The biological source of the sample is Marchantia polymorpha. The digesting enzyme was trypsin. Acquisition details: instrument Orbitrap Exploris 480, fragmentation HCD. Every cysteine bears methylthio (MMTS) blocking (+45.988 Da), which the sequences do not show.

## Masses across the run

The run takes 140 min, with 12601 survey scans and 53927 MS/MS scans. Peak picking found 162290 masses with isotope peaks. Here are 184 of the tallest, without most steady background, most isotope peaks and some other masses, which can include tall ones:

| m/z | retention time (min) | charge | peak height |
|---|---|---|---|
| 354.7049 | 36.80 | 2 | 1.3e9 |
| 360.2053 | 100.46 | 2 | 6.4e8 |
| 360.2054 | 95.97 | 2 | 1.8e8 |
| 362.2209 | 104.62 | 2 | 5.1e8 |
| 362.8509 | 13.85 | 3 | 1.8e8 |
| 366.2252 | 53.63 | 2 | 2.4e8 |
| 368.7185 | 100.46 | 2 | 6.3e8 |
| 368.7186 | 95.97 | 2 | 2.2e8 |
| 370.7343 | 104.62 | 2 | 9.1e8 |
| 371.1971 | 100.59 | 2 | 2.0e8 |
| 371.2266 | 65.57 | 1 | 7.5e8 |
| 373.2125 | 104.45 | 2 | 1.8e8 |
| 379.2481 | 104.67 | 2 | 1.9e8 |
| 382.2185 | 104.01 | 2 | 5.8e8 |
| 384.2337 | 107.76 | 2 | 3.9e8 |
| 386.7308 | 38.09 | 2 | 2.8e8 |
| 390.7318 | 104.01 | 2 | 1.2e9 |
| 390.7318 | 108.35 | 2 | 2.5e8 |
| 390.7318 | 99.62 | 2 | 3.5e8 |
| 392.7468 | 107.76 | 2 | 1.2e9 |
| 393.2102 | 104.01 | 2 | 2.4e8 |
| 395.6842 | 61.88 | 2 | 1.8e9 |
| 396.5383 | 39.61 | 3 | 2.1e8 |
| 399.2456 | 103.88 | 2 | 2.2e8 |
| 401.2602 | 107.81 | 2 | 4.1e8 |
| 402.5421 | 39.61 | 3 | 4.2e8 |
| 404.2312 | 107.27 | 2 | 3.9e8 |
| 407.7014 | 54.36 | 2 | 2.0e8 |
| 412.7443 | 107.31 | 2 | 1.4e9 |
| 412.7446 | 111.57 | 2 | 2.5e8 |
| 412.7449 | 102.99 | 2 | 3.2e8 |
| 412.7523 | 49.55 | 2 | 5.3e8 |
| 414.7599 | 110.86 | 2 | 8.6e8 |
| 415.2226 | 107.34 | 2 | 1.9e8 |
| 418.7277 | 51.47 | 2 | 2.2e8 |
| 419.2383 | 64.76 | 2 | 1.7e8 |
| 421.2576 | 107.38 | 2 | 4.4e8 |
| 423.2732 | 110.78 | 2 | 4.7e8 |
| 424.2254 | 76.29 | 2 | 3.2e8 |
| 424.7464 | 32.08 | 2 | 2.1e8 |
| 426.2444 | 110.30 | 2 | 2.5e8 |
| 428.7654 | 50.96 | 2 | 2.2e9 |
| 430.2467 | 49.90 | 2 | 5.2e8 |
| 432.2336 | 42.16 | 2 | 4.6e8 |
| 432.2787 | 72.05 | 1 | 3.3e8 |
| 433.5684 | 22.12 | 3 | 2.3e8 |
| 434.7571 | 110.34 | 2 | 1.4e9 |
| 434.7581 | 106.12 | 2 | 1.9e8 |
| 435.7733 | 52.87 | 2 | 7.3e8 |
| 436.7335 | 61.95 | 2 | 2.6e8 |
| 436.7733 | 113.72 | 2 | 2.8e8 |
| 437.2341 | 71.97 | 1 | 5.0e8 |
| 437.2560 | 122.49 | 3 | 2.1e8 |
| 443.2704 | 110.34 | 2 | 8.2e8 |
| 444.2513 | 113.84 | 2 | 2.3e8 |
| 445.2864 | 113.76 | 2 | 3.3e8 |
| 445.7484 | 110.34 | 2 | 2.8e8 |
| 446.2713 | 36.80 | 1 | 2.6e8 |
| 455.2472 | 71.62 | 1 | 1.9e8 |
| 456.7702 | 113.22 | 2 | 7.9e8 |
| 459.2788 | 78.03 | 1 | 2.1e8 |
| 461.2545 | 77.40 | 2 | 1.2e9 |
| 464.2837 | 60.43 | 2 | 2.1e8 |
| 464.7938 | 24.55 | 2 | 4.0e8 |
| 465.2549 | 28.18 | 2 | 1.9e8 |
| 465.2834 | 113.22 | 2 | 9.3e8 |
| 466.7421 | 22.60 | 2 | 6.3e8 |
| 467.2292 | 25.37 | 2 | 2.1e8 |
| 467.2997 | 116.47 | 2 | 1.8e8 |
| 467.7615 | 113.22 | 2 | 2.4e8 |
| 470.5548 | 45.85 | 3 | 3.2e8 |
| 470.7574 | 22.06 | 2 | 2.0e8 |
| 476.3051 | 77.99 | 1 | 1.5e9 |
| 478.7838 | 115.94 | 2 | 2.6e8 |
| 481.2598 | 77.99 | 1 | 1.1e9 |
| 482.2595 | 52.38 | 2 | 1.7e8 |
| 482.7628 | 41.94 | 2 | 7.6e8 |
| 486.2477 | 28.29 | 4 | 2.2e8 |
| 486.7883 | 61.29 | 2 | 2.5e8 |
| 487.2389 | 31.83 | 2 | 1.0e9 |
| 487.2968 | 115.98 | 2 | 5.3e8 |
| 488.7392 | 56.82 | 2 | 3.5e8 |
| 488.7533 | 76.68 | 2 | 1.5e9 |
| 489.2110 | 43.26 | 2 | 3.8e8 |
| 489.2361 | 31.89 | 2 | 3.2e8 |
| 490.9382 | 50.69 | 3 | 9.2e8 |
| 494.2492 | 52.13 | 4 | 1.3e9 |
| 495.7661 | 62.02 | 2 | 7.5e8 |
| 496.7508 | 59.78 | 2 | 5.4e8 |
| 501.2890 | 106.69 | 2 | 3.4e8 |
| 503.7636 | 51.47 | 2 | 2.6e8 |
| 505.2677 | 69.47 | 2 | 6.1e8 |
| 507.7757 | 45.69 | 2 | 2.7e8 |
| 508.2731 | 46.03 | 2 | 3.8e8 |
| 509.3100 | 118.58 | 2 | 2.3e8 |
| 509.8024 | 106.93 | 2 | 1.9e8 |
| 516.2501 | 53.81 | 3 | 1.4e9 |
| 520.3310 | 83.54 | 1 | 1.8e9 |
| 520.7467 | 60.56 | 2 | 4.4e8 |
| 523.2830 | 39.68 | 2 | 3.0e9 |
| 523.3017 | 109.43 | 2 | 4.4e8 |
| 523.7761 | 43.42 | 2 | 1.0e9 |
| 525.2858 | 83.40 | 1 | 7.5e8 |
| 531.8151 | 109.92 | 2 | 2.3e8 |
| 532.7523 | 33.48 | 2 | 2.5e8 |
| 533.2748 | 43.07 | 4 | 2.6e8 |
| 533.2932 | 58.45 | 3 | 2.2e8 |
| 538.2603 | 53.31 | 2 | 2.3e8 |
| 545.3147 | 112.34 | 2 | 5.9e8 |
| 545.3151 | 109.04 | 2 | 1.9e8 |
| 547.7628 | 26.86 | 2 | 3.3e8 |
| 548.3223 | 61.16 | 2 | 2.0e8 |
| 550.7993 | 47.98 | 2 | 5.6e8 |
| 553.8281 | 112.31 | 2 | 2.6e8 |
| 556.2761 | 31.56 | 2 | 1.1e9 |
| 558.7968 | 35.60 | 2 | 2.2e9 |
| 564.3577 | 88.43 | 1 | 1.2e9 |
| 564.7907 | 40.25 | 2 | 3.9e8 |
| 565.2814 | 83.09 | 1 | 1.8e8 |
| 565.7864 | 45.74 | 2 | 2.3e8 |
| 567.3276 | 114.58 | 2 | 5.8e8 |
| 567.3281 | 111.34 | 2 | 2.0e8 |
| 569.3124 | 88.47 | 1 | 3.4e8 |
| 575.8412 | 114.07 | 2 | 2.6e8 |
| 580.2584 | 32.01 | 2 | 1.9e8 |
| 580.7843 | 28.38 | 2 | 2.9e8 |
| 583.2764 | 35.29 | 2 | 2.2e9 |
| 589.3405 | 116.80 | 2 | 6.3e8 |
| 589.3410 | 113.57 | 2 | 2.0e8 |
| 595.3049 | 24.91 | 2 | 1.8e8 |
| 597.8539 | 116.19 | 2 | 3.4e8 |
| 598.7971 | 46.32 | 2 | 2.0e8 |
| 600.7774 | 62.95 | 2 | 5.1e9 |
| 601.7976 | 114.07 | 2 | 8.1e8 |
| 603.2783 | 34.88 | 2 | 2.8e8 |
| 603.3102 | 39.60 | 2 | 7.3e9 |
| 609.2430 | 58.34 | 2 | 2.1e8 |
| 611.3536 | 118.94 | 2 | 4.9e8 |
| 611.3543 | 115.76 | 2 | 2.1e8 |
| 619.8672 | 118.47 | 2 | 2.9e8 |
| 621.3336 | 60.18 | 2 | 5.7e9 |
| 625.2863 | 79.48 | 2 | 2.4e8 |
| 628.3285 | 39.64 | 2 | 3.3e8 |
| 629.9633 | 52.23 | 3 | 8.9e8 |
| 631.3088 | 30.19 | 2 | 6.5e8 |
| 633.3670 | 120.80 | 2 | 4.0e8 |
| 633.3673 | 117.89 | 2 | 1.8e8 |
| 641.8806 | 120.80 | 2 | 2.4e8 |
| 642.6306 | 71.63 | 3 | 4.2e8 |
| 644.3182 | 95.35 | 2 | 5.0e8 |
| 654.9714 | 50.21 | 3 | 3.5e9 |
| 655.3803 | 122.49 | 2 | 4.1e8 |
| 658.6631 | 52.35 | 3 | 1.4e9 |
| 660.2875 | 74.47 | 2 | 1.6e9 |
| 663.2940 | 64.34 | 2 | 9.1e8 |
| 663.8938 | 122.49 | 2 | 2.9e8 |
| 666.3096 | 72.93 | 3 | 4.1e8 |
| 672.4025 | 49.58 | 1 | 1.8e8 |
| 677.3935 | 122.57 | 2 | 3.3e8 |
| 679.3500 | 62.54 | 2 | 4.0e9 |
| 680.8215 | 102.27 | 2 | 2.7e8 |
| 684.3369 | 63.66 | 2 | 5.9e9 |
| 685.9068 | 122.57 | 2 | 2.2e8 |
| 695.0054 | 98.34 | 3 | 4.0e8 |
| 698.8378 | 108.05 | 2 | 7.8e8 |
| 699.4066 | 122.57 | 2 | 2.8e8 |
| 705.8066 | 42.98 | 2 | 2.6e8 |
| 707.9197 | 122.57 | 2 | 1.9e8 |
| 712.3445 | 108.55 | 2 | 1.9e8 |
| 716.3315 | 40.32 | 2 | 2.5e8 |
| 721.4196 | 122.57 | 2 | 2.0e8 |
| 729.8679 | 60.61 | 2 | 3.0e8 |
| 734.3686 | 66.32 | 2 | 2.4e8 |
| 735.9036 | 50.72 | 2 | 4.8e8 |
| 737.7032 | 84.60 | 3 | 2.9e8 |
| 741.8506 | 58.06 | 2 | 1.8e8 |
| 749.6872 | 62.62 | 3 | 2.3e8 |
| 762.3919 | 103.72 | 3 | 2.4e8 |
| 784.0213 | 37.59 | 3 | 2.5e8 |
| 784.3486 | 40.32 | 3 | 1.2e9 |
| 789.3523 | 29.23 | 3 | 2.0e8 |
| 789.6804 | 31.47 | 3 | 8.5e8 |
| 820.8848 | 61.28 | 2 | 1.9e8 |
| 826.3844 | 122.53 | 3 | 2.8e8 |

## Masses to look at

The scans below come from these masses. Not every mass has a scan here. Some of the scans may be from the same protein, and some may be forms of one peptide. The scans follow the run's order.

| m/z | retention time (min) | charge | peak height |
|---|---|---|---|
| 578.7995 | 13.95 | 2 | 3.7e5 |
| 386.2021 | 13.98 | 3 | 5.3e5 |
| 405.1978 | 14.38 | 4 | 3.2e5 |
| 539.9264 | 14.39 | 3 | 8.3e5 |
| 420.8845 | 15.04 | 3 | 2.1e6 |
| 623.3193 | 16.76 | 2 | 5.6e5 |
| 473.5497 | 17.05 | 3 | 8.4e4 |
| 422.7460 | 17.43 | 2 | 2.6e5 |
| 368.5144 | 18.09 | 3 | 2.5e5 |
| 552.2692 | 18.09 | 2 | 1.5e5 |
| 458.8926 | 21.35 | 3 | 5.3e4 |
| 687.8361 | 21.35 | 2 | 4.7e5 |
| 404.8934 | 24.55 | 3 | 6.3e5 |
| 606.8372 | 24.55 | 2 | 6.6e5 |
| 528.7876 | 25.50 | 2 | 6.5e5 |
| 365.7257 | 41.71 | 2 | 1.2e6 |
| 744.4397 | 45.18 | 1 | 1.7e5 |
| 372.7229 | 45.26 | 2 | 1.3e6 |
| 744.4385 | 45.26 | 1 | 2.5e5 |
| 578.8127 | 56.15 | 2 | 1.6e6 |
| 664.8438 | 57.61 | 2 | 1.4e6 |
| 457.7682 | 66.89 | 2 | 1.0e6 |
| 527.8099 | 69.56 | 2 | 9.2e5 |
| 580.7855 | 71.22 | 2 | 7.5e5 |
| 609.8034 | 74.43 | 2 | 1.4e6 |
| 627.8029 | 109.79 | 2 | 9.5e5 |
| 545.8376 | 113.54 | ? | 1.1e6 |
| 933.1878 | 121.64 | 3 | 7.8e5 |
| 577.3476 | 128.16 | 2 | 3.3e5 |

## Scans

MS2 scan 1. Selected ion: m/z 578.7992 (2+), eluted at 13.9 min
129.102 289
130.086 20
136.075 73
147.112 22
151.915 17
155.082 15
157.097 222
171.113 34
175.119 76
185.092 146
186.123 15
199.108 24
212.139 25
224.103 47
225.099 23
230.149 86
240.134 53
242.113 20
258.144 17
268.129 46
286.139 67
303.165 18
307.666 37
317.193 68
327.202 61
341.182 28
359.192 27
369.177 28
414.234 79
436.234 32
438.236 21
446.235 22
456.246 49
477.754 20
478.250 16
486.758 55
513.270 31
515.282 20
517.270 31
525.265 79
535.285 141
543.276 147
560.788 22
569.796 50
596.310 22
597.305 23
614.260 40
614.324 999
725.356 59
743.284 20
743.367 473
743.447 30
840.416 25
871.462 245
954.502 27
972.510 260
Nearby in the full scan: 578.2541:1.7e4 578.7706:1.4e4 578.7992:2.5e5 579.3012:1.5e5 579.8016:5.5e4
Assignments: y1 +R at 175.119, y3 +AA at 317.193, y4 +E at 446.235, y5 +A at 517.270, y6 +P at 614.324, y6^2+ at 307.666, y7 +E at 743.367, y8 +K at 871.462, y8^2+ at 436.234, y9 +T at 972.510, y9^2+ at 486.758, y10^2+ +P at 535.285, b2 +SP at 185.092, b3 +T at 286.139, b4 +K at 414.234, b5 +E at 543.276, b8 +PAE at 840.416, y6-H2O at 596.310, y7-H2O at 725.356, y9-H2O at 954.502, y9-H2O^2+ at 477.754, y9-NH3^2+ at 478.250, b3-H2O at 268.129, b5-H2O at 525.265, a2 at 157.097, a3 at 258.144, a5 at 515.282, parent-H2O^2+ at 569.796, internal PT-CO at 171.113, internal PT at 199.108, internal TK-H2O at 212.139, internal TK at 230.149, internal PTK at 327.202, internal TKE-H2O at 341.182, internal TKE at 359.192, internal PAEA at 369.177, internal PTKE at 456.246
Leading candidate: SPTKEPAEAAR
Match probability: 99%

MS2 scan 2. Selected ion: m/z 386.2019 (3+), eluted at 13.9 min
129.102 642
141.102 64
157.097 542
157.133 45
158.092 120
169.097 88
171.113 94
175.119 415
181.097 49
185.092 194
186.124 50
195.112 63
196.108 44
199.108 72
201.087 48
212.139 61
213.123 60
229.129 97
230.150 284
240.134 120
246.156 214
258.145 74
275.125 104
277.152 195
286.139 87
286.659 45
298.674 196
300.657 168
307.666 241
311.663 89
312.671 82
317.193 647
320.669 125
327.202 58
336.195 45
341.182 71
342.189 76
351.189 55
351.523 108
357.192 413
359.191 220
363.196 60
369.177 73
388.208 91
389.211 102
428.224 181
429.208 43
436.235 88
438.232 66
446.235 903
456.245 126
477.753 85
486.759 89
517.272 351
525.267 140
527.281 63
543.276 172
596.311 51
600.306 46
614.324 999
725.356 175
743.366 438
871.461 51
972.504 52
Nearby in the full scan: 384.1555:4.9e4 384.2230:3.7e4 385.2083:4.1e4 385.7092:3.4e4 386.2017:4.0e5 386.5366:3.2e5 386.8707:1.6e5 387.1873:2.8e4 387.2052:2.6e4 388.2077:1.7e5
Same neutral mass as scan 1, in a different charge state and at about the same time. Recurring here: scan 1's y5, y6, y6^2+, y7, y8, y8^2+, y9 and y9^2+.
Assignments: y1 +R at 175.119, y2 +A at 246.156, y3 +A at 317.193, y4 +E at 446.235, y5 +A at 517.272, y6 +P at 614.324, y6^2+ at 307.666, y7 +E at 743.366, y8 +K at 871.461, y8^2+ at 436.235, y9 +T at 972.504, y9^2+ at 486.759, y10^3+ +P at 357.192, b2 +SP at 185.092, b3 +T at 286.139, b5 +KE at 543.276, b6^2+ +P at 320.669, y1-NH3 at 158.092, y2-NH3 at 229.129, y4-H2O at 428.224, y4-NH3 at 429.208, y6-H2O at 596.311, y7-H2O at 725.356, y9-H2O^2+ at 477.753, b4-NH3^2+ at 199.108, b5-H2O at 525.267, b6-H2O^2+ at 311.663, a2 at 157.097, a3 at 258.145, internal PA-CO at 141.102, internal PA at 169.097, internal AE at 201.087, internal TK-H2O at 212.139, internal TK at 230.150, internal PTK at 327.202, internal TKE-H2O at 341.182, internal TKE at 359.191, internal PAEA at 369.177, internal PTKE at 456.245
Leading candidate: SPTKEPAEAAR
Match probability: 99%

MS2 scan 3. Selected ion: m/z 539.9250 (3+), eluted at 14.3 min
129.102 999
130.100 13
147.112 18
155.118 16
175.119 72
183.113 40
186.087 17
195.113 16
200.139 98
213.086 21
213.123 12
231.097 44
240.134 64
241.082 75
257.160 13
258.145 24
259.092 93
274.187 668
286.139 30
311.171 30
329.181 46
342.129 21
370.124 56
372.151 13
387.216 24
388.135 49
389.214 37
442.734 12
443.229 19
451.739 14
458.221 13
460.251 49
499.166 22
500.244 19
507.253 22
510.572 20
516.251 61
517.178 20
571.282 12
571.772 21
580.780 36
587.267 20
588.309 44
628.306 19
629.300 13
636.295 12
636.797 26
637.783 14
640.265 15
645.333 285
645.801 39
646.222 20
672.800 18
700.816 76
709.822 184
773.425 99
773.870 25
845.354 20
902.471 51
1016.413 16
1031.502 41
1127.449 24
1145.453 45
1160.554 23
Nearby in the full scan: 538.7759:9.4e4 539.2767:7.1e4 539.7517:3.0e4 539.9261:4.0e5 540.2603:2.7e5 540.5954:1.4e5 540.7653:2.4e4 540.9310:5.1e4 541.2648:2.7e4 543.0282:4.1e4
Assignments: y1 +R at 175.119, y2 +V at 274.187, y3 +D at 389.214, y3^2+ at 195.113, y4 +A at 460.251, y5 +Q at 588.309, y6 +G at 645.333, y7 +K at 773.425, y7^2+ at 387.216, y8 +E at 902.471, y8^2+ at 451.739, y9 +E at 1031.502, y10 +E at 1160.554, y10^2+ at 580.780, y12^2+ +EE at 709.822, y13^2+ +K at 773.870, y13^3+ at 516.251, b2 +AK at 200.139, b3 +E at 329.181, b4 +E at 458.221, b5 +E at 587.267, b7 +EE at 845.354, b12^2+ at 672.800, y2-NH3 at 257.160, y5-NH3 at 571.282, y6-NH3 at 628.306, y8-H2O^2+ at 442.734, y9-H2O^2+ at 507.253, y10-H2O^2+ at 571.772, y11-H2O^2+ at 636.295, y12-H2O^2+ at 700.816, b2-NH3 at 183.113, b3-H2O at 311.171, internal GQ at 186.087, internal EE-CO at 231.097, internal KE-H2O at 240.134, internal EE-H2O at 241.082, internal KE at 258.145, internal EE at 259.092, internal ADV at 286.139, internal EEE-H2O at 370.124, internal GQAD at 372.151, internal EEE at 388.135, internal EEEE at 517.178
Leading candidate: AKEEEEEKGQADVR
Match probability: 99%

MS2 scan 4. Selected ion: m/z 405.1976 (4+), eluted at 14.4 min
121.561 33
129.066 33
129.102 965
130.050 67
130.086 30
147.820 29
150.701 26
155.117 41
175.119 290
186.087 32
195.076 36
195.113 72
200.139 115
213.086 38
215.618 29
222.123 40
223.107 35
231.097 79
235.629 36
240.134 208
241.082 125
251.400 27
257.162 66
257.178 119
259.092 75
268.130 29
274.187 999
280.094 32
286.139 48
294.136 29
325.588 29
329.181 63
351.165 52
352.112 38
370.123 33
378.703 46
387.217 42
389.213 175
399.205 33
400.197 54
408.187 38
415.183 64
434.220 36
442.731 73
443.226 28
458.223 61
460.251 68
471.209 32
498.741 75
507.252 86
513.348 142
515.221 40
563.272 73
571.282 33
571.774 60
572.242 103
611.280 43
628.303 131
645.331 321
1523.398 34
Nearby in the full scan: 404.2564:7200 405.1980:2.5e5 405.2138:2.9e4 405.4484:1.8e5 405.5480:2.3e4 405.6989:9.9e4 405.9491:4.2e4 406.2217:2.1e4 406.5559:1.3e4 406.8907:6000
Same neutral mass as scan 3, in a different charge state and at about the same time. The peaks in common include that scan's b4, y1, y2, y3, y3^2+, y4, y6 and y7^2+.
Assignments: y1 +R at 175.119, y2 +V at 274.187, y3 +D at 389.213, y3^2+ at 195.113, y4 +A at 460.251, y6 +GQ at 645.331, y7^2+ +K at 387.217, b2 +AK at 200.139, b3 +E at 329.181, b4 +E at 458.223, b5^2+ +E at 294.136, y2-NH3 at 257.162, y4-NH3 at 443.226, y5-NH3 at 571.282, y6-NH3 at 628.303, y7-NH3^2+ at 378.703, y8-H2O^2+ at 442.731, y9-H2O^2+ at 507.252, y10-H2O^2+ at 571.774, internal GQ at 186.087, internal EE-CO at 231.097, internal EE-H2O at 241.082, internal EE at 259.092, internal ADV at 286.139
Leading candidate: AKEEEEEKGQADVR
Match probability: 99%

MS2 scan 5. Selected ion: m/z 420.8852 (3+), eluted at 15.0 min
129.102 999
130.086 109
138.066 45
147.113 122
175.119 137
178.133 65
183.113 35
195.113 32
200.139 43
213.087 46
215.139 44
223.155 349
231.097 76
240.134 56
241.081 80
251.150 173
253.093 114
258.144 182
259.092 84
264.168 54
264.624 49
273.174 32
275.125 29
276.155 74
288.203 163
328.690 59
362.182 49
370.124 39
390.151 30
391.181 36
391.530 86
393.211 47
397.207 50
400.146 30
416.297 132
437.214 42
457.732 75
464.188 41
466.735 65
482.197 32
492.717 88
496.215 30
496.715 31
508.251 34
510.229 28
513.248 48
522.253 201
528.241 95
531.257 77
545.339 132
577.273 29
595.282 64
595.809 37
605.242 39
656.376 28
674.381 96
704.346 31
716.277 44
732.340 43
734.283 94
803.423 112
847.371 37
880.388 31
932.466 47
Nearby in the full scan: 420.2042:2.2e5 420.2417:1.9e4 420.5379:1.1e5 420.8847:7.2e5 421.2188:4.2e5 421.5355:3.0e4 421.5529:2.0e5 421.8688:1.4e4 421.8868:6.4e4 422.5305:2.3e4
Assignments: y1 +R at 175.119, y2 +I at 288.203, y3 +K at 416.297, y4 +E at 545.339, y4^2+ at 273.174, y5 +E at 674.381, y6 +E at 803.423, y7 +E at 932.466, y7^2+ at 466.735, y8^2+ +E at 531.257, y9^3+ +K at 397.207, b2 +AK at 200.139, y4-H2O^2+ at 264.168, y5-H2O at 656.376, y5-H2O^2+ at 328.690, y6-H2O^2+ at 393.211, y7-H2O^2+ at 457.732, y8-H2O^2+ at 522.253, b2-NH3 at 183.113
Leading candidate: AKEEEEEKIR
Match probability: 50%
Next best: AKEEEEEKLR (50%)

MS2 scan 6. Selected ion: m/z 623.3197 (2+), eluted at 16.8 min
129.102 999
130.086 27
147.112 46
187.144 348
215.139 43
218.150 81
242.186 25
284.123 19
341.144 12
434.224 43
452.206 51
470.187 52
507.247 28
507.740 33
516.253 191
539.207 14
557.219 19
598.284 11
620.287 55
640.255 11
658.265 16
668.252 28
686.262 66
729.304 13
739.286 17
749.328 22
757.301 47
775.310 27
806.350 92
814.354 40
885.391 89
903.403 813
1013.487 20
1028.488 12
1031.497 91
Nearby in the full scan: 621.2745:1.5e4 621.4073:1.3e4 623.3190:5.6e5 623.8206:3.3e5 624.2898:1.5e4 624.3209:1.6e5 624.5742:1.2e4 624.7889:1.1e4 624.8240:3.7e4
Assignments: y1 +K at 147.112, y2 +A at 218.150, y4 +SE at 434.224, y6 +GE at 620.287, y7 +E at 749.328, y8 +G at 806.350, y9 +P at 903.403, y9^2+ at 452.206, y10 +K at 1031.497, y10^2+ at 516.253, b2 +TI at 215.139, b10 at 1028.488, y1-H2O at 129.102, y1-NH3 at 130.086, y9-H2O at 885.391, y10-H2O at 1013.487, y10-H2O^2+ at 507.247, y10-NH3^2+ at 507.740, a2 at 187.144, internal IK at 242.186, internal PGE at 284.123, internal PGEG at 341.144, internal PGEGE at 470.187, internal PGEGES at 557.219
Leading candidate: TIKPGEGESEAK
Match probability: 99%

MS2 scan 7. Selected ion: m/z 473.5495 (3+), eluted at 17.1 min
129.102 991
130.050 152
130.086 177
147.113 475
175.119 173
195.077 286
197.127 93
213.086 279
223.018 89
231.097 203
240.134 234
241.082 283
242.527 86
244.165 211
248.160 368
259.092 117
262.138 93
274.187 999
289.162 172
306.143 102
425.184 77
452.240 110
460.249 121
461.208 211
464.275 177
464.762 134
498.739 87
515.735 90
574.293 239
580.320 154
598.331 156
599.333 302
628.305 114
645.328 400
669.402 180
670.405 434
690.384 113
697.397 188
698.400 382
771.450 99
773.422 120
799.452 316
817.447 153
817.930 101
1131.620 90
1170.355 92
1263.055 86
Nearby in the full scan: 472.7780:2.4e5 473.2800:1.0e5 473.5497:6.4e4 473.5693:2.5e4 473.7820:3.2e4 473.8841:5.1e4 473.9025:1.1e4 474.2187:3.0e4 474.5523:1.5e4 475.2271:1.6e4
Against scan 3, the neutral mass is about 199.13 Da lighter. Shared peaks include scan 3's y1, y2, y4, y6 and y7. Shifted by that mass: scan 3's b4 to 259.092 (b2 here).
Assignments: y1 +R at 175.119, y2 +V at 274.187, y4 +AD at 460.249, y6 +GQ at 645.328, y7 +K at 773.422, b2 +EE at 259.092, y6-NH3 at 628.305, b2-H2O at 241.082, a2 at 231.097
Leading candidate: EEEEEKGQADVR
Match probability: 95%

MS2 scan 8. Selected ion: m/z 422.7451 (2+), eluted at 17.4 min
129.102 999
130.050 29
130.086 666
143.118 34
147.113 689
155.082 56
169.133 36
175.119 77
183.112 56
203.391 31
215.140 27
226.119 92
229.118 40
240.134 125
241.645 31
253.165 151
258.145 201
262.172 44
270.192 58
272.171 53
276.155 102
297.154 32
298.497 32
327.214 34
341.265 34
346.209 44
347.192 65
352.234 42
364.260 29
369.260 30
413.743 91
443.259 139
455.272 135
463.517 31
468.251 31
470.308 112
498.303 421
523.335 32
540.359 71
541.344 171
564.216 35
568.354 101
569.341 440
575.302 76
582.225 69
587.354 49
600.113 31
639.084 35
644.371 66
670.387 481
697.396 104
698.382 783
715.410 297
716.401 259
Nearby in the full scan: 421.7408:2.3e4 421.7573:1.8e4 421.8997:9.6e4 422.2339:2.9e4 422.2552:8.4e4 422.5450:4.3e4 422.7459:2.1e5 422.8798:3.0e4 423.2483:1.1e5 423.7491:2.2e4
Assignments: y1 +K at 147.113, y2 +E at 276.155, y3 +A at 347.192, y5 +VE at 575.302, b2 +LR at 270.192, b3 +V at 369.260, b4 +E at 498.303, b5 +A at 569.341, b6 +E at 698.382, y1-H2O at 129.102, y1-NH3 at 130.086, y2-H2O at 258.145, b2-NH3 at 253.165, b3-NH3 at 352.234, a3 at 341.265, a4 at 470.308, a5 at 541.344, a6 at 670.387, parent-H2O^2+ at 413.743, internal VE at 229.118
Leading candidate: LRVEAEK
Match probability: 98%

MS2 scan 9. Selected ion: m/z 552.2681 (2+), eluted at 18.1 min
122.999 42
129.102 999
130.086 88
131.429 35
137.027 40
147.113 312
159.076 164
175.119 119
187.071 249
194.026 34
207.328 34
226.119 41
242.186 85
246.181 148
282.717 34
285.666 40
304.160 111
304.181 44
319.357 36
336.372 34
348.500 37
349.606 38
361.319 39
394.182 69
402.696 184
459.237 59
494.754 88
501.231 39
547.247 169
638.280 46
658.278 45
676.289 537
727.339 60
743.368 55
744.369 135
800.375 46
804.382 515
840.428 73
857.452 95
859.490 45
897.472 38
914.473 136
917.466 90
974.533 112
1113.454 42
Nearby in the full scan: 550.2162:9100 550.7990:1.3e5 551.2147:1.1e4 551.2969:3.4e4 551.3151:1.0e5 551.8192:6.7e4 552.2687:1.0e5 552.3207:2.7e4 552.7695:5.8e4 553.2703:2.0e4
Assignments: y1 +R at 175.119, y2 +E at 304.160, y4 +NE at 547.247, y5 +E at 676.289, y6 +K at 804.382, y6^2+ at 402.696, y7 +L at 917.466, y7^2+ at 459.237, y8^2+ +A at 494.754, b2 +DA at 187.071, b7 at 800.375, y5-H2O at 658.278, y6-NH3^2+ at 394.182, a2 at 159.076, internal LK at 242.186, internal KENE at 501.231
Leading candidate: DALKENEER
Match probability: 99%

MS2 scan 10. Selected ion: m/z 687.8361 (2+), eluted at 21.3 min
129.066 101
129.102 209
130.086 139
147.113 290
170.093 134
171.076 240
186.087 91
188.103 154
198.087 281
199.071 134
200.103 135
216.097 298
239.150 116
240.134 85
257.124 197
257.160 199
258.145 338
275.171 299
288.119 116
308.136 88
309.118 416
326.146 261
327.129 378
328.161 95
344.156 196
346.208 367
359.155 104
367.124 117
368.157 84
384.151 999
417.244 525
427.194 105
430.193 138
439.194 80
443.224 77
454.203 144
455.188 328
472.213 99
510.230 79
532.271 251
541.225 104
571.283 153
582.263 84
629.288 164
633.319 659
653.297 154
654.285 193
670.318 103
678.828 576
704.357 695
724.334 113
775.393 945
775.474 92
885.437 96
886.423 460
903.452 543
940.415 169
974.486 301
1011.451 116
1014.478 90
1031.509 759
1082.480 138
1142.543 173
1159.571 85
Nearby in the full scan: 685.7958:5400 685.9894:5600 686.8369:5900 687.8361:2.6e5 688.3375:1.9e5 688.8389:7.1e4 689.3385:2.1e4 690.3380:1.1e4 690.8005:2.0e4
Assignments: y1 +K at 147.113, y2 +Q at 275.171, y3 +A at 346.208, y4 +A at 417.244, y5 +D at 532.271, y6 +T at 633.319, y7 +A at 704.357, y8 +A at 775.393, y9 +Q at 903.452, y10 +A at 974.486, y11 +G at 1031.509, y12 +Q at 1159.571, b2 +QS at 216.097, b3 +Q at 344.156, b5 +GA at 472.213, y1-H2O at 129.102, y1-NH3 at 130.086, y2-H2O at 257.160, y2-NH3 at 258.145, y9-H2O at 885.437, y9-NH3 at 886.423, y9-H2O^2+ at 443.224, y11-NH3 at 1014.478, y12-NH3 at 1142.543, y12-H2O^2+ at 571.283, b2-H2O at 198.087, b2-NH3 at 199.071, b3-H2O at 326.146, b3-NH3 at 327.129, b4-NH3 at 384.151, b5-H2O at 454.203, b5-NH3 at 455.188, b6-H2O at 582.263, b7-H2O at 653.297, b7-NH3 at 654.285, b8-H2O at 724.334, b10-H2O at 940.415, b11-H2O at 1011.451, b12-H2O at 1082.480, a2 at 188.103, parent-H2O^2+ at 678.828, internal GA at 129.066, internal QG at 186.087, internal AQ at 200.103, internal QGA at 257.124, internal ATD at 288.119, internal GAQA at 328.161, internal AATD at 359.155
Leading candidate: QSQGAQAATDAAQK
Match probability: 99%

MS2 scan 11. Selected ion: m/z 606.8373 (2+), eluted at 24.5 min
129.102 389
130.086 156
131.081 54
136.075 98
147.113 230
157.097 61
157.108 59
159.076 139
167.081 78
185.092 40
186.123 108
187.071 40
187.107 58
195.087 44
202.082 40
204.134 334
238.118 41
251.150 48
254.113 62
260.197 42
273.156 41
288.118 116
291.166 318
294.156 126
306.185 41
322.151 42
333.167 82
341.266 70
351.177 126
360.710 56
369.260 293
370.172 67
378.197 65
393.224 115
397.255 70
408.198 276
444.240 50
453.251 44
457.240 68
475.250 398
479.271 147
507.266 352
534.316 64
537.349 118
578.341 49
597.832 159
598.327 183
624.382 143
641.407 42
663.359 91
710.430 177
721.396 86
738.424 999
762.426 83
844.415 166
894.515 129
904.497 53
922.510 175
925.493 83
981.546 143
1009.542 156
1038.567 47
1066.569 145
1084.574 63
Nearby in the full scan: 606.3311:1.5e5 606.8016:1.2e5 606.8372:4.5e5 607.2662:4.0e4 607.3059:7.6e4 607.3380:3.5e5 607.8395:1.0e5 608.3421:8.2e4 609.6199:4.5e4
Assignments: y1 +K at 147.113, y2 +G at 204.134, y3 +S at 291.166, y4 +S at 378.197, y5 +P at 475.250, y9 at 844.415, b3 +RLV at 369.260, b5 +PA at 537.349, b6 +S at 624.382, b7 +N at 738.424, b9 +PS at 922.510, b10 +S at 1009.542, b11 +G at 1066.569, y1-H2O at 129.102, y1-NH3 at 130.086, y2-H2O at 186.123, y2-NH3 at 187.107, y3-H2O at 273.156, y5-H2O at 457.240, b7-NH3 at 721.396, b7-H2O^2+ at 360.710, b9-H2O at 904.497, a3 at 341.266, a7 at 710.430, a9 at 894.515, a10 at 981.546, a11 at 1038.567, parent-H2O^2+ at 597.832, parent-NH3^2+ at 598.327, internal AS-CO at 131.081, internal PS-CO at 157.097, internal AS at 159.076, internal PS-H2O at 167.081, internal PS at 185.092, internal SN at 202.082, internal PASN at 370.172
Leading candidate: RLVPASNPSSGK
Match probability: 99%

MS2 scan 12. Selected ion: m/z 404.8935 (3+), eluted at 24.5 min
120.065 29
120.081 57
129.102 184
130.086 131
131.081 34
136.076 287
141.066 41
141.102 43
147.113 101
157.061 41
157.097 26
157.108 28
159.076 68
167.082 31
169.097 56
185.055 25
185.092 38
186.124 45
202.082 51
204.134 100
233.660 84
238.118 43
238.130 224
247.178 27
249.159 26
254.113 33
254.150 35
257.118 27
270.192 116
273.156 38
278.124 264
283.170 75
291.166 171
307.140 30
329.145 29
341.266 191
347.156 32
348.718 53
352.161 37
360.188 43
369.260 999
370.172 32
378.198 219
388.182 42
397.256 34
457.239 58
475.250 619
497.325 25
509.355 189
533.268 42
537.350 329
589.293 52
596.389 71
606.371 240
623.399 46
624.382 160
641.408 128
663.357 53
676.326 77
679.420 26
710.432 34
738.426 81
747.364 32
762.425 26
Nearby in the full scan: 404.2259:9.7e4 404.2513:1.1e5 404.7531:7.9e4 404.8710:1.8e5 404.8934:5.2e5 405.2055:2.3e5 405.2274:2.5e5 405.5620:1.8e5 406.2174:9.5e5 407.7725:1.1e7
Same neutral mass as scan 11, in a different charge state and at about the same time. Shared peaks include scan 11's b5, b6, b7, y1, y2, y3, y4 and y5.
Assignments: y1 +K at 147.113, y2 +G at 204.134, y3 +S at 291.166, y4 +S at 378.198, y5 +P at 475.250, y5^2+ at 238.130, y6 +N at 589.293, y7 +S at 676.326, y8 +A at 747.364, b2 +RL at 270.192, b3 +V at 369.260, b4^2+ +P at 233.660, b5 +A at 537.350, b6 +S at 624.382, b7 +N at 738.426, y1-H2O at 129.102, y1-NH3 at 130.086, y2-H2O at 186.124, y3-H2O at 273.156, y4-H2O at 360.188, y5-H2O at 457.239, b6-H2O at 606.371, a3 at 341.266, a5 at 509.355, a6 at 596.389, a7 at 710.432, internal AS-CO at 131.081, internal AS-H2O at 141.066, internal PA-CO at 141.102, internal PS-CO at 157.097, internal AS at 159.076, internal PS-H2O at 167.082, internal PA at 169.097, internal PS at 185.092, internal SN at 202.082, internal PSSG at 329.145, internal PASN at 370.172
Leading candidate: RLVPASNPSSGK
Match probability: 99%

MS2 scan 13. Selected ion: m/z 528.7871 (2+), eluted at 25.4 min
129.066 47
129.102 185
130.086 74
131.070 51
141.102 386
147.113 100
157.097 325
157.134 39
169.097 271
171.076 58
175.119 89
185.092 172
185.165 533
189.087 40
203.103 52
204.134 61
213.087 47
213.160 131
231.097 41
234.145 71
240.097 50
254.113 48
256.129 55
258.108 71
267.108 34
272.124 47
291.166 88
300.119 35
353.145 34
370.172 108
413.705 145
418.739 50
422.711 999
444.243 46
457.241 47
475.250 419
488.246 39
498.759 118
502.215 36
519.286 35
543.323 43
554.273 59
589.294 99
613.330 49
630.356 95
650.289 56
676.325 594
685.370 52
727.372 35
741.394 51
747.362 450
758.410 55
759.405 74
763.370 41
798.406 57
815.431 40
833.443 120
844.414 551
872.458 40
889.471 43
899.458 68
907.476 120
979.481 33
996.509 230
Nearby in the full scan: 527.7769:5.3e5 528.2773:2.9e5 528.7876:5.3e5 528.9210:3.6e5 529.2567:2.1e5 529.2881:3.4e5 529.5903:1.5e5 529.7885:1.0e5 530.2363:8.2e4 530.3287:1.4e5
Compared with scan 12, this peptide measures about 156.10 Da lighter. The peaks in common include that scan's y1, y2, y3, y5, y6, y7 and y8. Moved by the same mass: scan 12's b3 to 213.160 (b2 here).
Assignments: y1 +K at 147.113, y2 +G at 204.134, y3 +S at 291.166, y5 +PS at 475.250, y6 +N at 589.294, y7 +S at 676.325, y8 +A at 747.362, y9 +P at 844.414, y9^2+ at 422.711, b2 +LV at 213.160, y1-H2O at 129.102, y1-NH3 at 130.086, y5-H2O at 457.241, y9-H2O^2+ at 413.705, a2 at 185.165, internal PA-CO at 141.102, internal PS-CO at 157.097, internal PA at 169.097, internal PS at 185.092, internal PSS-H2O at 254.113, internal PAS at 256.129, internal PSS at 272.124, internal PASN at 370.172
Leading candidate: LVPASNPSSGK
Match probability: 99%

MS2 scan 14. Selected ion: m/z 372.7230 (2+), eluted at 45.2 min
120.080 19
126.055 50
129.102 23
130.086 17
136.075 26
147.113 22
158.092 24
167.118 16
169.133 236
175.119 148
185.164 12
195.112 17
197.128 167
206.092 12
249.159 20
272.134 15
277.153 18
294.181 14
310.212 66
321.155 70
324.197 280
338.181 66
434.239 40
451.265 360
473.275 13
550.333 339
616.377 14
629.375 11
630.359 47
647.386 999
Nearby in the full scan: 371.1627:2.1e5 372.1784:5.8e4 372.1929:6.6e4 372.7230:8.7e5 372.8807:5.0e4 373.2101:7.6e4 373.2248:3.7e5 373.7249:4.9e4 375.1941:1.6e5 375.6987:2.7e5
Assignments: y1 +K at 147.113, y2 +F at 294.181, y5 +KAG at 550.333, y6 +P at 647.386, y6^2+ at 324.197, b2 +PP at 195.112, b5 +KAG at 451.265, y1-H2O at 129.102, y1-NH3 at 130.086, y2-NH3 at 277.153, y6-NH3 at 630.359, b5-NH3 at 434.239, a2 at 167.118, imm F at 120.080
Leading candidate: PPKAGFK
Match probability: 85%
Next best: PPGAFKK (5%)

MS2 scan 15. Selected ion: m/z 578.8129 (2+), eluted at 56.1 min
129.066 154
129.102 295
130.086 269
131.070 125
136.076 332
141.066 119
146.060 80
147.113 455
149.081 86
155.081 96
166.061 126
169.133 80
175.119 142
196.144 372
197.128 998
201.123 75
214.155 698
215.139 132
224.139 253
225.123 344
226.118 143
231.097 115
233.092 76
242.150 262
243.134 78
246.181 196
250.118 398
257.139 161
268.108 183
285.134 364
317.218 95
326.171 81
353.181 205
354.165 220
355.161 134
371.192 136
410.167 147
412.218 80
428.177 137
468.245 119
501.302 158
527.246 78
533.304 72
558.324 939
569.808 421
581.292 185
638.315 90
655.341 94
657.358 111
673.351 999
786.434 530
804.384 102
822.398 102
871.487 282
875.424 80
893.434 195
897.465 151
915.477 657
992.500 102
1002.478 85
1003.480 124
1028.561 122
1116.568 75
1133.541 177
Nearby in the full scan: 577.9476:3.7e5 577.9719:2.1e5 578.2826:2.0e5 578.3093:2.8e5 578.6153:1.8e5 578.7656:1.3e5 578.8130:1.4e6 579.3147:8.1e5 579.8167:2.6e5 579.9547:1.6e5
Assignments: y1 +K at 147.113, y2 +V at 246.181, y3 +A at 317.218, y5 +PS at 501.302, y6 +G at 558.324, y7 +D at 673.351, y8 +I at 786.434, y9 +E at 915.477, y10 +L at 1028.561, b2 +QL at 242.150, b3 +E at 371.192, y1-H2O at 129.102, y1-NH3 at 130.086, y7-H2O at 655.341, y9-H2O at 897.465, b2-H2O at 224.139, b2-NH3 at 225.123, b3-H2O at 353.181, b3-NH3 at 354.165, b5-H2O at 581.292, b6-H2O at 638.315, b8-H2O at 822.398, b9-H2O at 893.434, b10-H2O at 992.500, a2 at 214.155, parent-H2O^2+ at 569.808, internal GP at 155.081, internal LE-CO at 215.139, internal LE at 243.134
Leading candidate: QLEIDGPSAVK
Match probability: 99%

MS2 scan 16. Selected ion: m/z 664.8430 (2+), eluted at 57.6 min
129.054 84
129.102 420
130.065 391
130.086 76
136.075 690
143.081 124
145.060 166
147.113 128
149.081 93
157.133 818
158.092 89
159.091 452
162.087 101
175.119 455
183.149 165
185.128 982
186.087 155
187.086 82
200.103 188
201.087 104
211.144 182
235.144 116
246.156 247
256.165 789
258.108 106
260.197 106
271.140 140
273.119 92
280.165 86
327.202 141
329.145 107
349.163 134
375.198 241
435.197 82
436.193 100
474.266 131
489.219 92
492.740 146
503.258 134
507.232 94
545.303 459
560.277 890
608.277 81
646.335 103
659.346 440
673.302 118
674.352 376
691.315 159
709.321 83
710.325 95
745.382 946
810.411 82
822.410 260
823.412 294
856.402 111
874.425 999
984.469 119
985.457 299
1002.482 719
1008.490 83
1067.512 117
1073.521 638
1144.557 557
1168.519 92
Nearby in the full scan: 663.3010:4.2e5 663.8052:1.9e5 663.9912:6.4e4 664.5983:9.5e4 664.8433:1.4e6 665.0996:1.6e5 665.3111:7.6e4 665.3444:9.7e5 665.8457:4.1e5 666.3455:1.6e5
Assignments: y1 +R at 175.119, y3 +AE at 375.198, y4 +V at 474.266, y5 +A at 545.303, y6 +E at 674.352, y7 +A at 745.382, y8 +E at 874.425, y9 +Q at 1002.482, y10 +A at 1073.521, y11 +A at 1144.557, b2 +AL at 185.128, b3 +A at 256.165, b4 +A at 327.202, y1-NH3 at 158.092, y9-H2O at 984.469, y9-NH3 at 985.457, y9-H2O^2+ at 492.740, b11-NH3 at 1008.490, a2 at 157.133, internal AA at 143.081, internal AQ at 200.103, internal EA at 201.087, internal QE at 258.108, internal AAQ at 271.140, internal AQE at 329.145
Leading candidate: ALAAQEAEAVAER
Match probability: 99%

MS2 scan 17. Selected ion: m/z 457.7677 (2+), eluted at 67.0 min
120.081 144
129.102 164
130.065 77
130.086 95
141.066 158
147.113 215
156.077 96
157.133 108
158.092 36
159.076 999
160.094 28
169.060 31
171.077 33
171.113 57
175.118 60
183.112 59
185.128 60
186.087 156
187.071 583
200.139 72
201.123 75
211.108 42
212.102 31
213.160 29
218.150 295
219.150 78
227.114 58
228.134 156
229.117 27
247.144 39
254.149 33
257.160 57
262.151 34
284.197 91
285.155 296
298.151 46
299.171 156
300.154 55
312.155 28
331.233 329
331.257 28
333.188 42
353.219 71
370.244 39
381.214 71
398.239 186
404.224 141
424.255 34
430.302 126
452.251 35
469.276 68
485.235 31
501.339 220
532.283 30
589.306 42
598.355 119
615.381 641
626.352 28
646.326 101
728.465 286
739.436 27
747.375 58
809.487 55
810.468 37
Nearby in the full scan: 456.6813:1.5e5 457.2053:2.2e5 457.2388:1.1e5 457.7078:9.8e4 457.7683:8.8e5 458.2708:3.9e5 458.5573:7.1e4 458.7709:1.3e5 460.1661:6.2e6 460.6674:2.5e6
Assignments: y1 +K at 147.113, y2 +A at 218.150, y3 +L at 331.233, y4 +V at 430.302, y5 +A at 501.339, y6 +N at 615.381, y7 +L at 728.465, b2 +DA at 187.071, b3 +L at 300.154, b5 +NA at 485.235, y1-H2O at 129.102, y1-NH3 at 130.086, y2-H2O at 200.139, y2-NH3 at 201.123, y6-NH3 at 598.355, b2-H2O at 169.060, a2 at 159.076, internal AL-CO at 157.133, internal NA-CO at 158.092, internal AV at 171.113, internal AL at 185.128, internal NA at 186.087, internal VL at 213.160, internal LN at 228.134, internal AVL at 284.197, internal NAV at 285.155, internal ALN at 299.171, internal LNAV at 398.239
Leading candidate: DALNAVLAK
Match probability: 99%
Probably co-isolated: VFTSWTGGGAAASR/3 at m/z 456.56, with y1 at 175.118, b2 at 247.144, y2 at 262.151, y3 at 333.188, y4 at 404.224, y6 at 532.283, y7 at 589.306, y8 at 646.326, y9 at 747.375

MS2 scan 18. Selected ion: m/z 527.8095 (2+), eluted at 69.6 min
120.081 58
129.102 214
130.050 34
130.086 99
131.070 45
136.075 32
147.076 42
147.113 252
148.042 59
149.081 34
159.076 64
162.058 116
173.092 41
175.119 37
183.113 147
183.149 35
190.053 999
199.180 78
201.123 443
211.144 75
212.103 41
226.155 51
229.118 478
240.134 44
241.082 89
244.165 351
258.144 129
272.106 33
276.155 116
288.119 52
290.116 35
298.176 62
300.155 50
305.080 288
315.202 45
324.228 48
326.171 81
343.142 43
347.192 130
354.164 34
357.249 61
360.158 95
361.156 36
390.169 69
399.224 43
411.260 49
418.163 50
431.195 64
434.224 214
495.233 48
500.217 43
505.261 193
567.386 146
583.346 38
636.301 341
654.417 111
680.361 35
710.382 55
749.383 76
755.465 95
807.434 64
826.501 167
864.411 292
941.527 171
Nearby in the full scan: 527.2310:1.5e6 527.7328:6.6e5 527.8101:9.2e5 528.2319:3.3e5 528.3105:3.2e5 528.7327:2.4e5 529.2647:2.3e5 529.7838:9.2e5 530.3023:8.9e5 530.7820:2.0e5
Assignments: y1 +K at 147.113, y2 +P at 244.165, y3 +L at 357.249, y5 +PL at 567.386, y6 +S at 654.417, y7 +T at 755.465, y8 +A at 826.501, y9 +D at 941.527, b2 +LD at 229.118, b3 +A at 300.155, y1-H2O at 129.102, y1-NH3 at 130.086, y2-H2O at 226.155, b7-H2O at 680.361, a2 at 201.123, internal DAT at 288.119, internal SPL at 298.176, internal PLL at 324.228, internal TSPL at 399.224, internal SPLL at 411.260
Leading candidate: LDATSPLLPK
Match probability: 99%

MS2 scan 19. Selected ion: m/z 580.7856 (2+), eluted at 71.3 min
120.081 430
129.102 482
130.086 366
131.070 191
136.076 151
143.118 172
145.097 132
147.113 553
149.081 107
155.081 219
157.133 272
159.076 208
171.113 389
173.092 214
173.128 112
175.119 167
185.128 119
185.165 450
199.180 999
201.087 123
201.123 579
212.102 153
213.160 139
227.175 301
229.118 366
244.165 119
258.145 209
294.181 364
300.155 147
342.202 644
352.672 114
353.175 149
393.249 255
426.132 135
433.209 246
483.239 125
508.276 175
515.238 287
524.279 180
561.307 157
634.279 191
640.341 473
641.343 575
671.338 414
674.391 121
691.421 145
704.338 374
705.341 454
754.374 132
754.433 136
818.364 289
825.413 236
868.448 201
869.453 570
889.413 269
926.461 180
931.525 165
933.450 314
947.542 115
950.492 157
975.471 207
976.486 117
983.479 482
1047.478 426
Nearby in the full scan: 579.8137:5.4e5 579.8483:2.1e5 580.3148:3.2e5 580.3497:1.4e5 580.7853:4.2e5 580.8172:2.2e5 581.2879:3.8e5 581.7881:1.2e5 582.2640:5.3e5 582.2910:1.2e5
Assignments: y1 +K at 147.113, y2 +F at 294.181, y3 +V at 393.249, y4 +D at 508.276, y5 +Y at 671.338, y7 +AM[Oxidation] at 889.413, y9 +GT at 1047.478, b2 +IG at 171.113, y1-H2O at 129.102, y1-NH3 at 130.086, y6-CH4SO at 754.374, y7-CH4SO at 825.413, y8-CH4SO at 926.461, y9-CH4SO at 983.479, y9-H2O^2+ at 515.238, a2 at 143.118, a3 at 244.165, internal M[Oxidation]YD at 426.132, imm F at 120.081, imm Y at 136.076
Leading candidate: IGTAM[Oxidation]YDVFK
Match probability: 99%

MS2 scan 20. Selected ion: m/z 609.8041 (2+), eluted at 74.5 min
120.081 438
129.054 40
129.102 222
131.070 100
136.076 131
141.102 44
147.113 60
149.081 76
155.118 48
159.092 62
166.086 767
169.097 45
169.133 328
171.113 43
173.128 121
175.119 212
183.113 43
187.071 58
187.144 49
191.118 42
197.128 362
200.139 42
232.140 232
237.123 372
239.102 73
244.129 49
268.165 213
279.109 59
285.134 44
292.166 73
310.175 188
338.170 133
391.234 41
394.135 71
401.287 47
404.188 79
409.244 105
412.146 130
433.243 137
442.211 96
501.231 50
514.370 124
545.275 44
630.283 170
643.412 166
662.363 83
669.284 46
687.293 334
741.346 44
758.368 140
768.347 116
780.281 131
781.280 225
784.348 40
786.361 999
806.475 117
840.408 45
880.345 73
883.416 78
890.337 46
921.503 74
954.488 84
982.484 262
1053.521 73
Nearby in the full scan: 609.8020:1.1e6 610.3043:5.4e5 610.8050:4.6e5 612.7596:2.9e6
Assignments: y1 +F at 166.086, y2 +A at 237.123, y4 +PV at 433.243, b2 +KD at 244.129, b5 +EGA at 501.231, b7 +GE at 687.293, b8 +V at 786.361, b9 +P at 883.416, b9^2+ at 442.211, b10 +V at 982.484, b11 +A at 1053.521, b7-H2O at 669.284, b8-H2O at 768.347, a8 at 758.368, a10 at 954.488, internal VP-CO at 169.133, internal VA at 171.113, internal EG at 187.071, internal VP at 197.128, internal PVA at 268.165, imm F at 120.081
Leading candidate: KDEGAGEVPVAF
Match probability: 99%

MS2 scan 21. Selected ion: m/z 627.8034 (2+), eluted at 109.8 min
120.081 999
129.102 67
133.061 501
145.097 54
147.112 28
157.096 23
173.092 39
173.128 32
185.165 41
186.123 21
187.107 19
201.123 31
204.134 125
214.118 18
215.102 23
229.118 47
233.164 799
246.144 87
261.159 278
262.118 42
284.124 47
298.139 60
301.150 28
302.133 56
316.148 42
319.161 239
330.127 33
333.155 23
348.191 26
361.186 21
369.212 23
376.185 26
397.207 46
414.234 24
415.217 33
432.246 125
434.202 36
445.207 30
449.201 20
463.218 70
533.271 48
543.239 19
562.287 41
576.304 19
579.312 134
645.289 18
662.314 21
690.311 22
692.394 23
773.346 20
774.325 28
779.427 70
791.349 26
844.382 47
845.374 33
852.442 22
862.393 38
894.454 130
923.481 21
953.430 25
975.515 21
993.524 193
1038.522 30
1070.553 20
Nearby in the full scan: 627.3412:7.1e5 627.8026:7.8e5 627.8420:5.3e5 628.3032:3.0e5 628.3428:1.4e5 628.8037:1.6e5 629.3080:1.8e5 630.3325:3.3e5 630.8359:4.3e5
Assignments: y1 +N at 133.061, y2 +I at 246.144, b2 +TA at 173.092, b4 +FN at 434.202, b5 +V at 533.271, b6 +E at 662.314, b7 +E at 791.349, b8 +A at 862.393, y2-NH3 at 229.118, y3-NH3 at 376.185, b6-NH3 at 645.289, b7-H2O at 773.346, b7-NH3 at 774.325, b8-H2O at 844.382, b8-NH3 at 845.374, a2 at 145.097, internal EEA at 330.127, internal AFN at 333.155, internal FNV at 361.186, imm F at 120.081
Leading candidate: TAFNVEEAFIN
Match probability: 99%

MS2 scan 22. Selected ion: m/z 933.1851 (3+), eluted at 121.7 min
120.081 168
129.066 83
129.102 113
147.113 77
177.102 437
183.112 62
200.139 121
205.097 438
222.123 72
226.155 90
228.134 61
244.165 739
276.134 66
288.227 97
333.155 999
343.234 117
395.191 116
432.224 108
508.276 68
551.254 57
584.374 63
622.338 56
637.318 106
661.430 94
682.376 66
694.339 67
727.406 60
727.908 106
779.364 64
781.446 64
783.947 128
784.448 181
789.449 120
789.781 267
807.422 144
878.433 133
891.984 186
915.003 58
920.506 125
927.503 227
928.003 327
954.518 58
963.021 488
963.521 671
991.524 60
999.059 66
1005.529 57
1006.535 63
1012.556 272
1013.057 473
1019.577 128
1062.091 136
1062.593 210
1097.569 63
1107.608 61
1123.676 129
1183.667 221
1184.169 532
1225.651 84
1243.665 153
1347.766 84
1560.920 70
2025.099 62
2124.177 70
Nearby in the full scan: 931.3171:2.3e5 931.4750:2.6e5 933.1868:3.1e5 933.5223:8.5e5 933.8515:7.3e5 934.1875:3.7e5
Assignments: y1 +K at 147.113, y2 +P at 244.165, y3 +V at 343.234, y6 +AAV at 584.374, y11 at 1123.676, y13 +SH at 1347.766, y23^2+ at 1183.667, b2 +GF at 205.097, b3 +Q at 333.155, b4 +V at 432.224, y1-H2O at 129.102, y2-H2O at 226.155, y7-NH3 at 682.376, a2 at 177.102, parent-NH3^3+ at 927.503, internal PPAE at 395.191, internal PPAEL at 508.276, internal PPAELE at 637.318, imm F at 120.081, y23^2+ isotope at 1184.169
Leading candidate: GFQVPPAELEGILVSHPLITDAAVVPK
Match probability: 90%

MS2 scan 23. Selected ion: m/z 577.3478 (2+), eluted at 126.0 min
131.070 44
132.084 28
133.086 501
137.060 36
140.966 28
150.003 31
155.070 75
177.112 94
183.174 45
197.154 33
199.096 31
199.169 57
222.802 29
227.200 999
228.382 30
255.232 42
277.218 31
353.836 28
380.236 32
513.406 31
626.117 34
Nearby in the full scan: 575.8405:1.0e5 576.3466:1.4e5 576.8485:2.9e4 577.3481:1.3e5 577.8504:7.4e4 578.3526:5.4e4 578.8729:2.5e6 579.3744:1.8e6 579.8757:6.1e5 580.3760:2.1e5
Assignments: none
Leading candidate: unknown

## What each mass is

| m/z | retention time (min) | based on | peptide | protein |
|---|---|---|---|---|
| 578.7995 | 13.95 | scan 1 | SPTKEPAEAAR | NAD(P)-binding domain-containing protein (A0A176W156) |
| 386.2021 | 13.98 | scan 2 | SPTKEPAEAAR | NAD(P)-binding domain-containing protein (A0A176W156) |
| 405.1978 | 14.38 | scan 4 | AKEEEEEKGQADVR | NAD(P)-binding domain-containing protein (A0A176W156) |
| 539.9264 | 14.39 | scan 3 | AKEEEEEKGQADVR | NAD(P)-binding domain-containing protein (A0A176W156) |
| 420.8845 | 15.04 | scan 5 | AKEEEEEKIR (I or L uncertain) | NAD(P)-binding domain-containing protein (A0A176W156) |
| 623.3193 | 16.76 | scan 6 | TIKPGEGESEAK | NAD(P)-binding domain-containing protein (A0A176W156) |
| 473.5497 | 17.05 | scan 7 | EEEEEKGQADVR | NAD(P)-binding domain-containing protein (A0A176W156) |
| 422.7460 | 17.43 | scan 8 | LRVEAEK | NAD(P)-binding domain-containing protein (A0A176W156) |
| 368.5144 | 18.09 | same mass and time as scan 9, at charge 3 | DALKENEER | Nodulin-like domain-containing protein (A0AAF6BLZ9) |
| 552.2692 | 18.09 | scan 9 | DALKENEER | Nodulin-like domain-containing protein (A0AAF6BLZ9) |
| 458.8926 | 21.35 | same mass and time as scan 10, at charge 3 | QSQGAQAATDAAQK | NAD(P)-binding domain-containing protein (A0A176W156) |
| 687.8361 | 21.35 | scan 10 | QSQGAQAATDAAQK | NAD(P)-binding domain-containing protein (A0A176W156) |
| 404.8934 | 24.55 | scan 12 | RLVPASNPSSGK | 50S ribosomal protein L34, chloroplastic (A0A176VG52) |
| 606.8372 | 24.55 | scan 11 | RLVPASNPSSGK | 50S ribosomal protein L34, chloroplastic (A0A176VG52) |
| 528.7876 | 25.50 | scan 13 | LVPASNPSSGK | 50S ribosomal protein L34, chloroplastic (A0A176VG52) |
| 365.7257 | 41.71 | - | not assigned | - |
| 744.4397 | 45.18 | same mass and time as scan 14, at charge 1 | PPKAGFK | Uncharacterized protein (A0A176WC84) |
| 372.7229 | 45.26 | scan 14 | PPKAGFK | Uncharacterized protein (A0A176WC84) |
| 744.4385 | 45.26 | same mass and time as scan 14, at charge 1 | PPKAGFK | Uncharacterized protein (A0A176WC84) |
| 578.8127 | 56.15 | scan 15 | QLEIDGPSAVK | Uncharacterized protein (A0A176WC84) |
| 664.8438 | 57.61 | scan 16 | ALAAQEAEAVAER | NAD(P)-binding domain-containing protein (A0A176W156) |
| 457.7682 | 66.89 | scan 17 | DALNAVLAK | Uncharacterized protein (A0A176WC84) |
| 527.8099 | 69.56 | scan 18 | LDATSPLLPK | Nodulin-like domain-containing protein (A0AAF6BLZ9) |
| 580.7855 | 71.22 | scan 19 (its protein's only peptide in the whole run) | IGTAM[Oxidation]YDVFK | Succinate--CoA ligase [ADP-forming] subunit alpha, mitochondrial (A0A176W4L5) (rests on one peptide) |
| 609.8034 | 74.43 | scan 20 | KDEGAGEVPVAF | 4-coumarate--CoA ligase (A0A176VST6) |
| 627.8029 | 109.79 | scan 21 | TAFNVEEAFIN | Uncharacterized protein (A0A176WNV4) |
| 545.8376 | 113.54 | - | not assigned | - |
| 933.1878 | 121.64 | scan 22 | GFQVPPAELEGILVSHPLITDAAVVPK | 4-coumarate--CoA ligase (A0A176VST6) |
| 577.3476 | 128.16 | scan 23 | not assigned | - |

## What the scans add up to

- Scans 1, 2, 3, 4, 5, 6, 7, 8, 10 and 16: 8 peptides of NAD(P)-binding domain-containing protein (AXG93_1712s1040, A0A176W156). These scans cover residues 470-483, 668-677, 724-730, 796-809, 1012-1023, 1060-1072 and 1163-1173 of its 1213 residues.
- Scans 9 and 18: 2 peptides of Nodulin-like domain-containing protein (Mp_6g00260, A0AAF6BLZ9). These scans cover residues 571-589 of its 623 residues.
- Scans 11, 12 and 13: 2 peptides of 50S ribosomal protein L34, chloroplastic (AXG93_1130s1420, A0A176VG52). These scans cover residues 150-161 of its 163 residues.
- Scans 14, 15 and 17: 3 peptides of Uncharacterized protein (AXG93_3884s1220, A0A176WC84). These scans cover residues 131-141, 300-306 and 329-337 of its 616 residues.
- Scans 20 and 22: 2 peptides of 4-coumarate--CoA ligase (AXG93_1953s1040, A0A176VST6). These scans cover residues 457-495 of its 549 residues.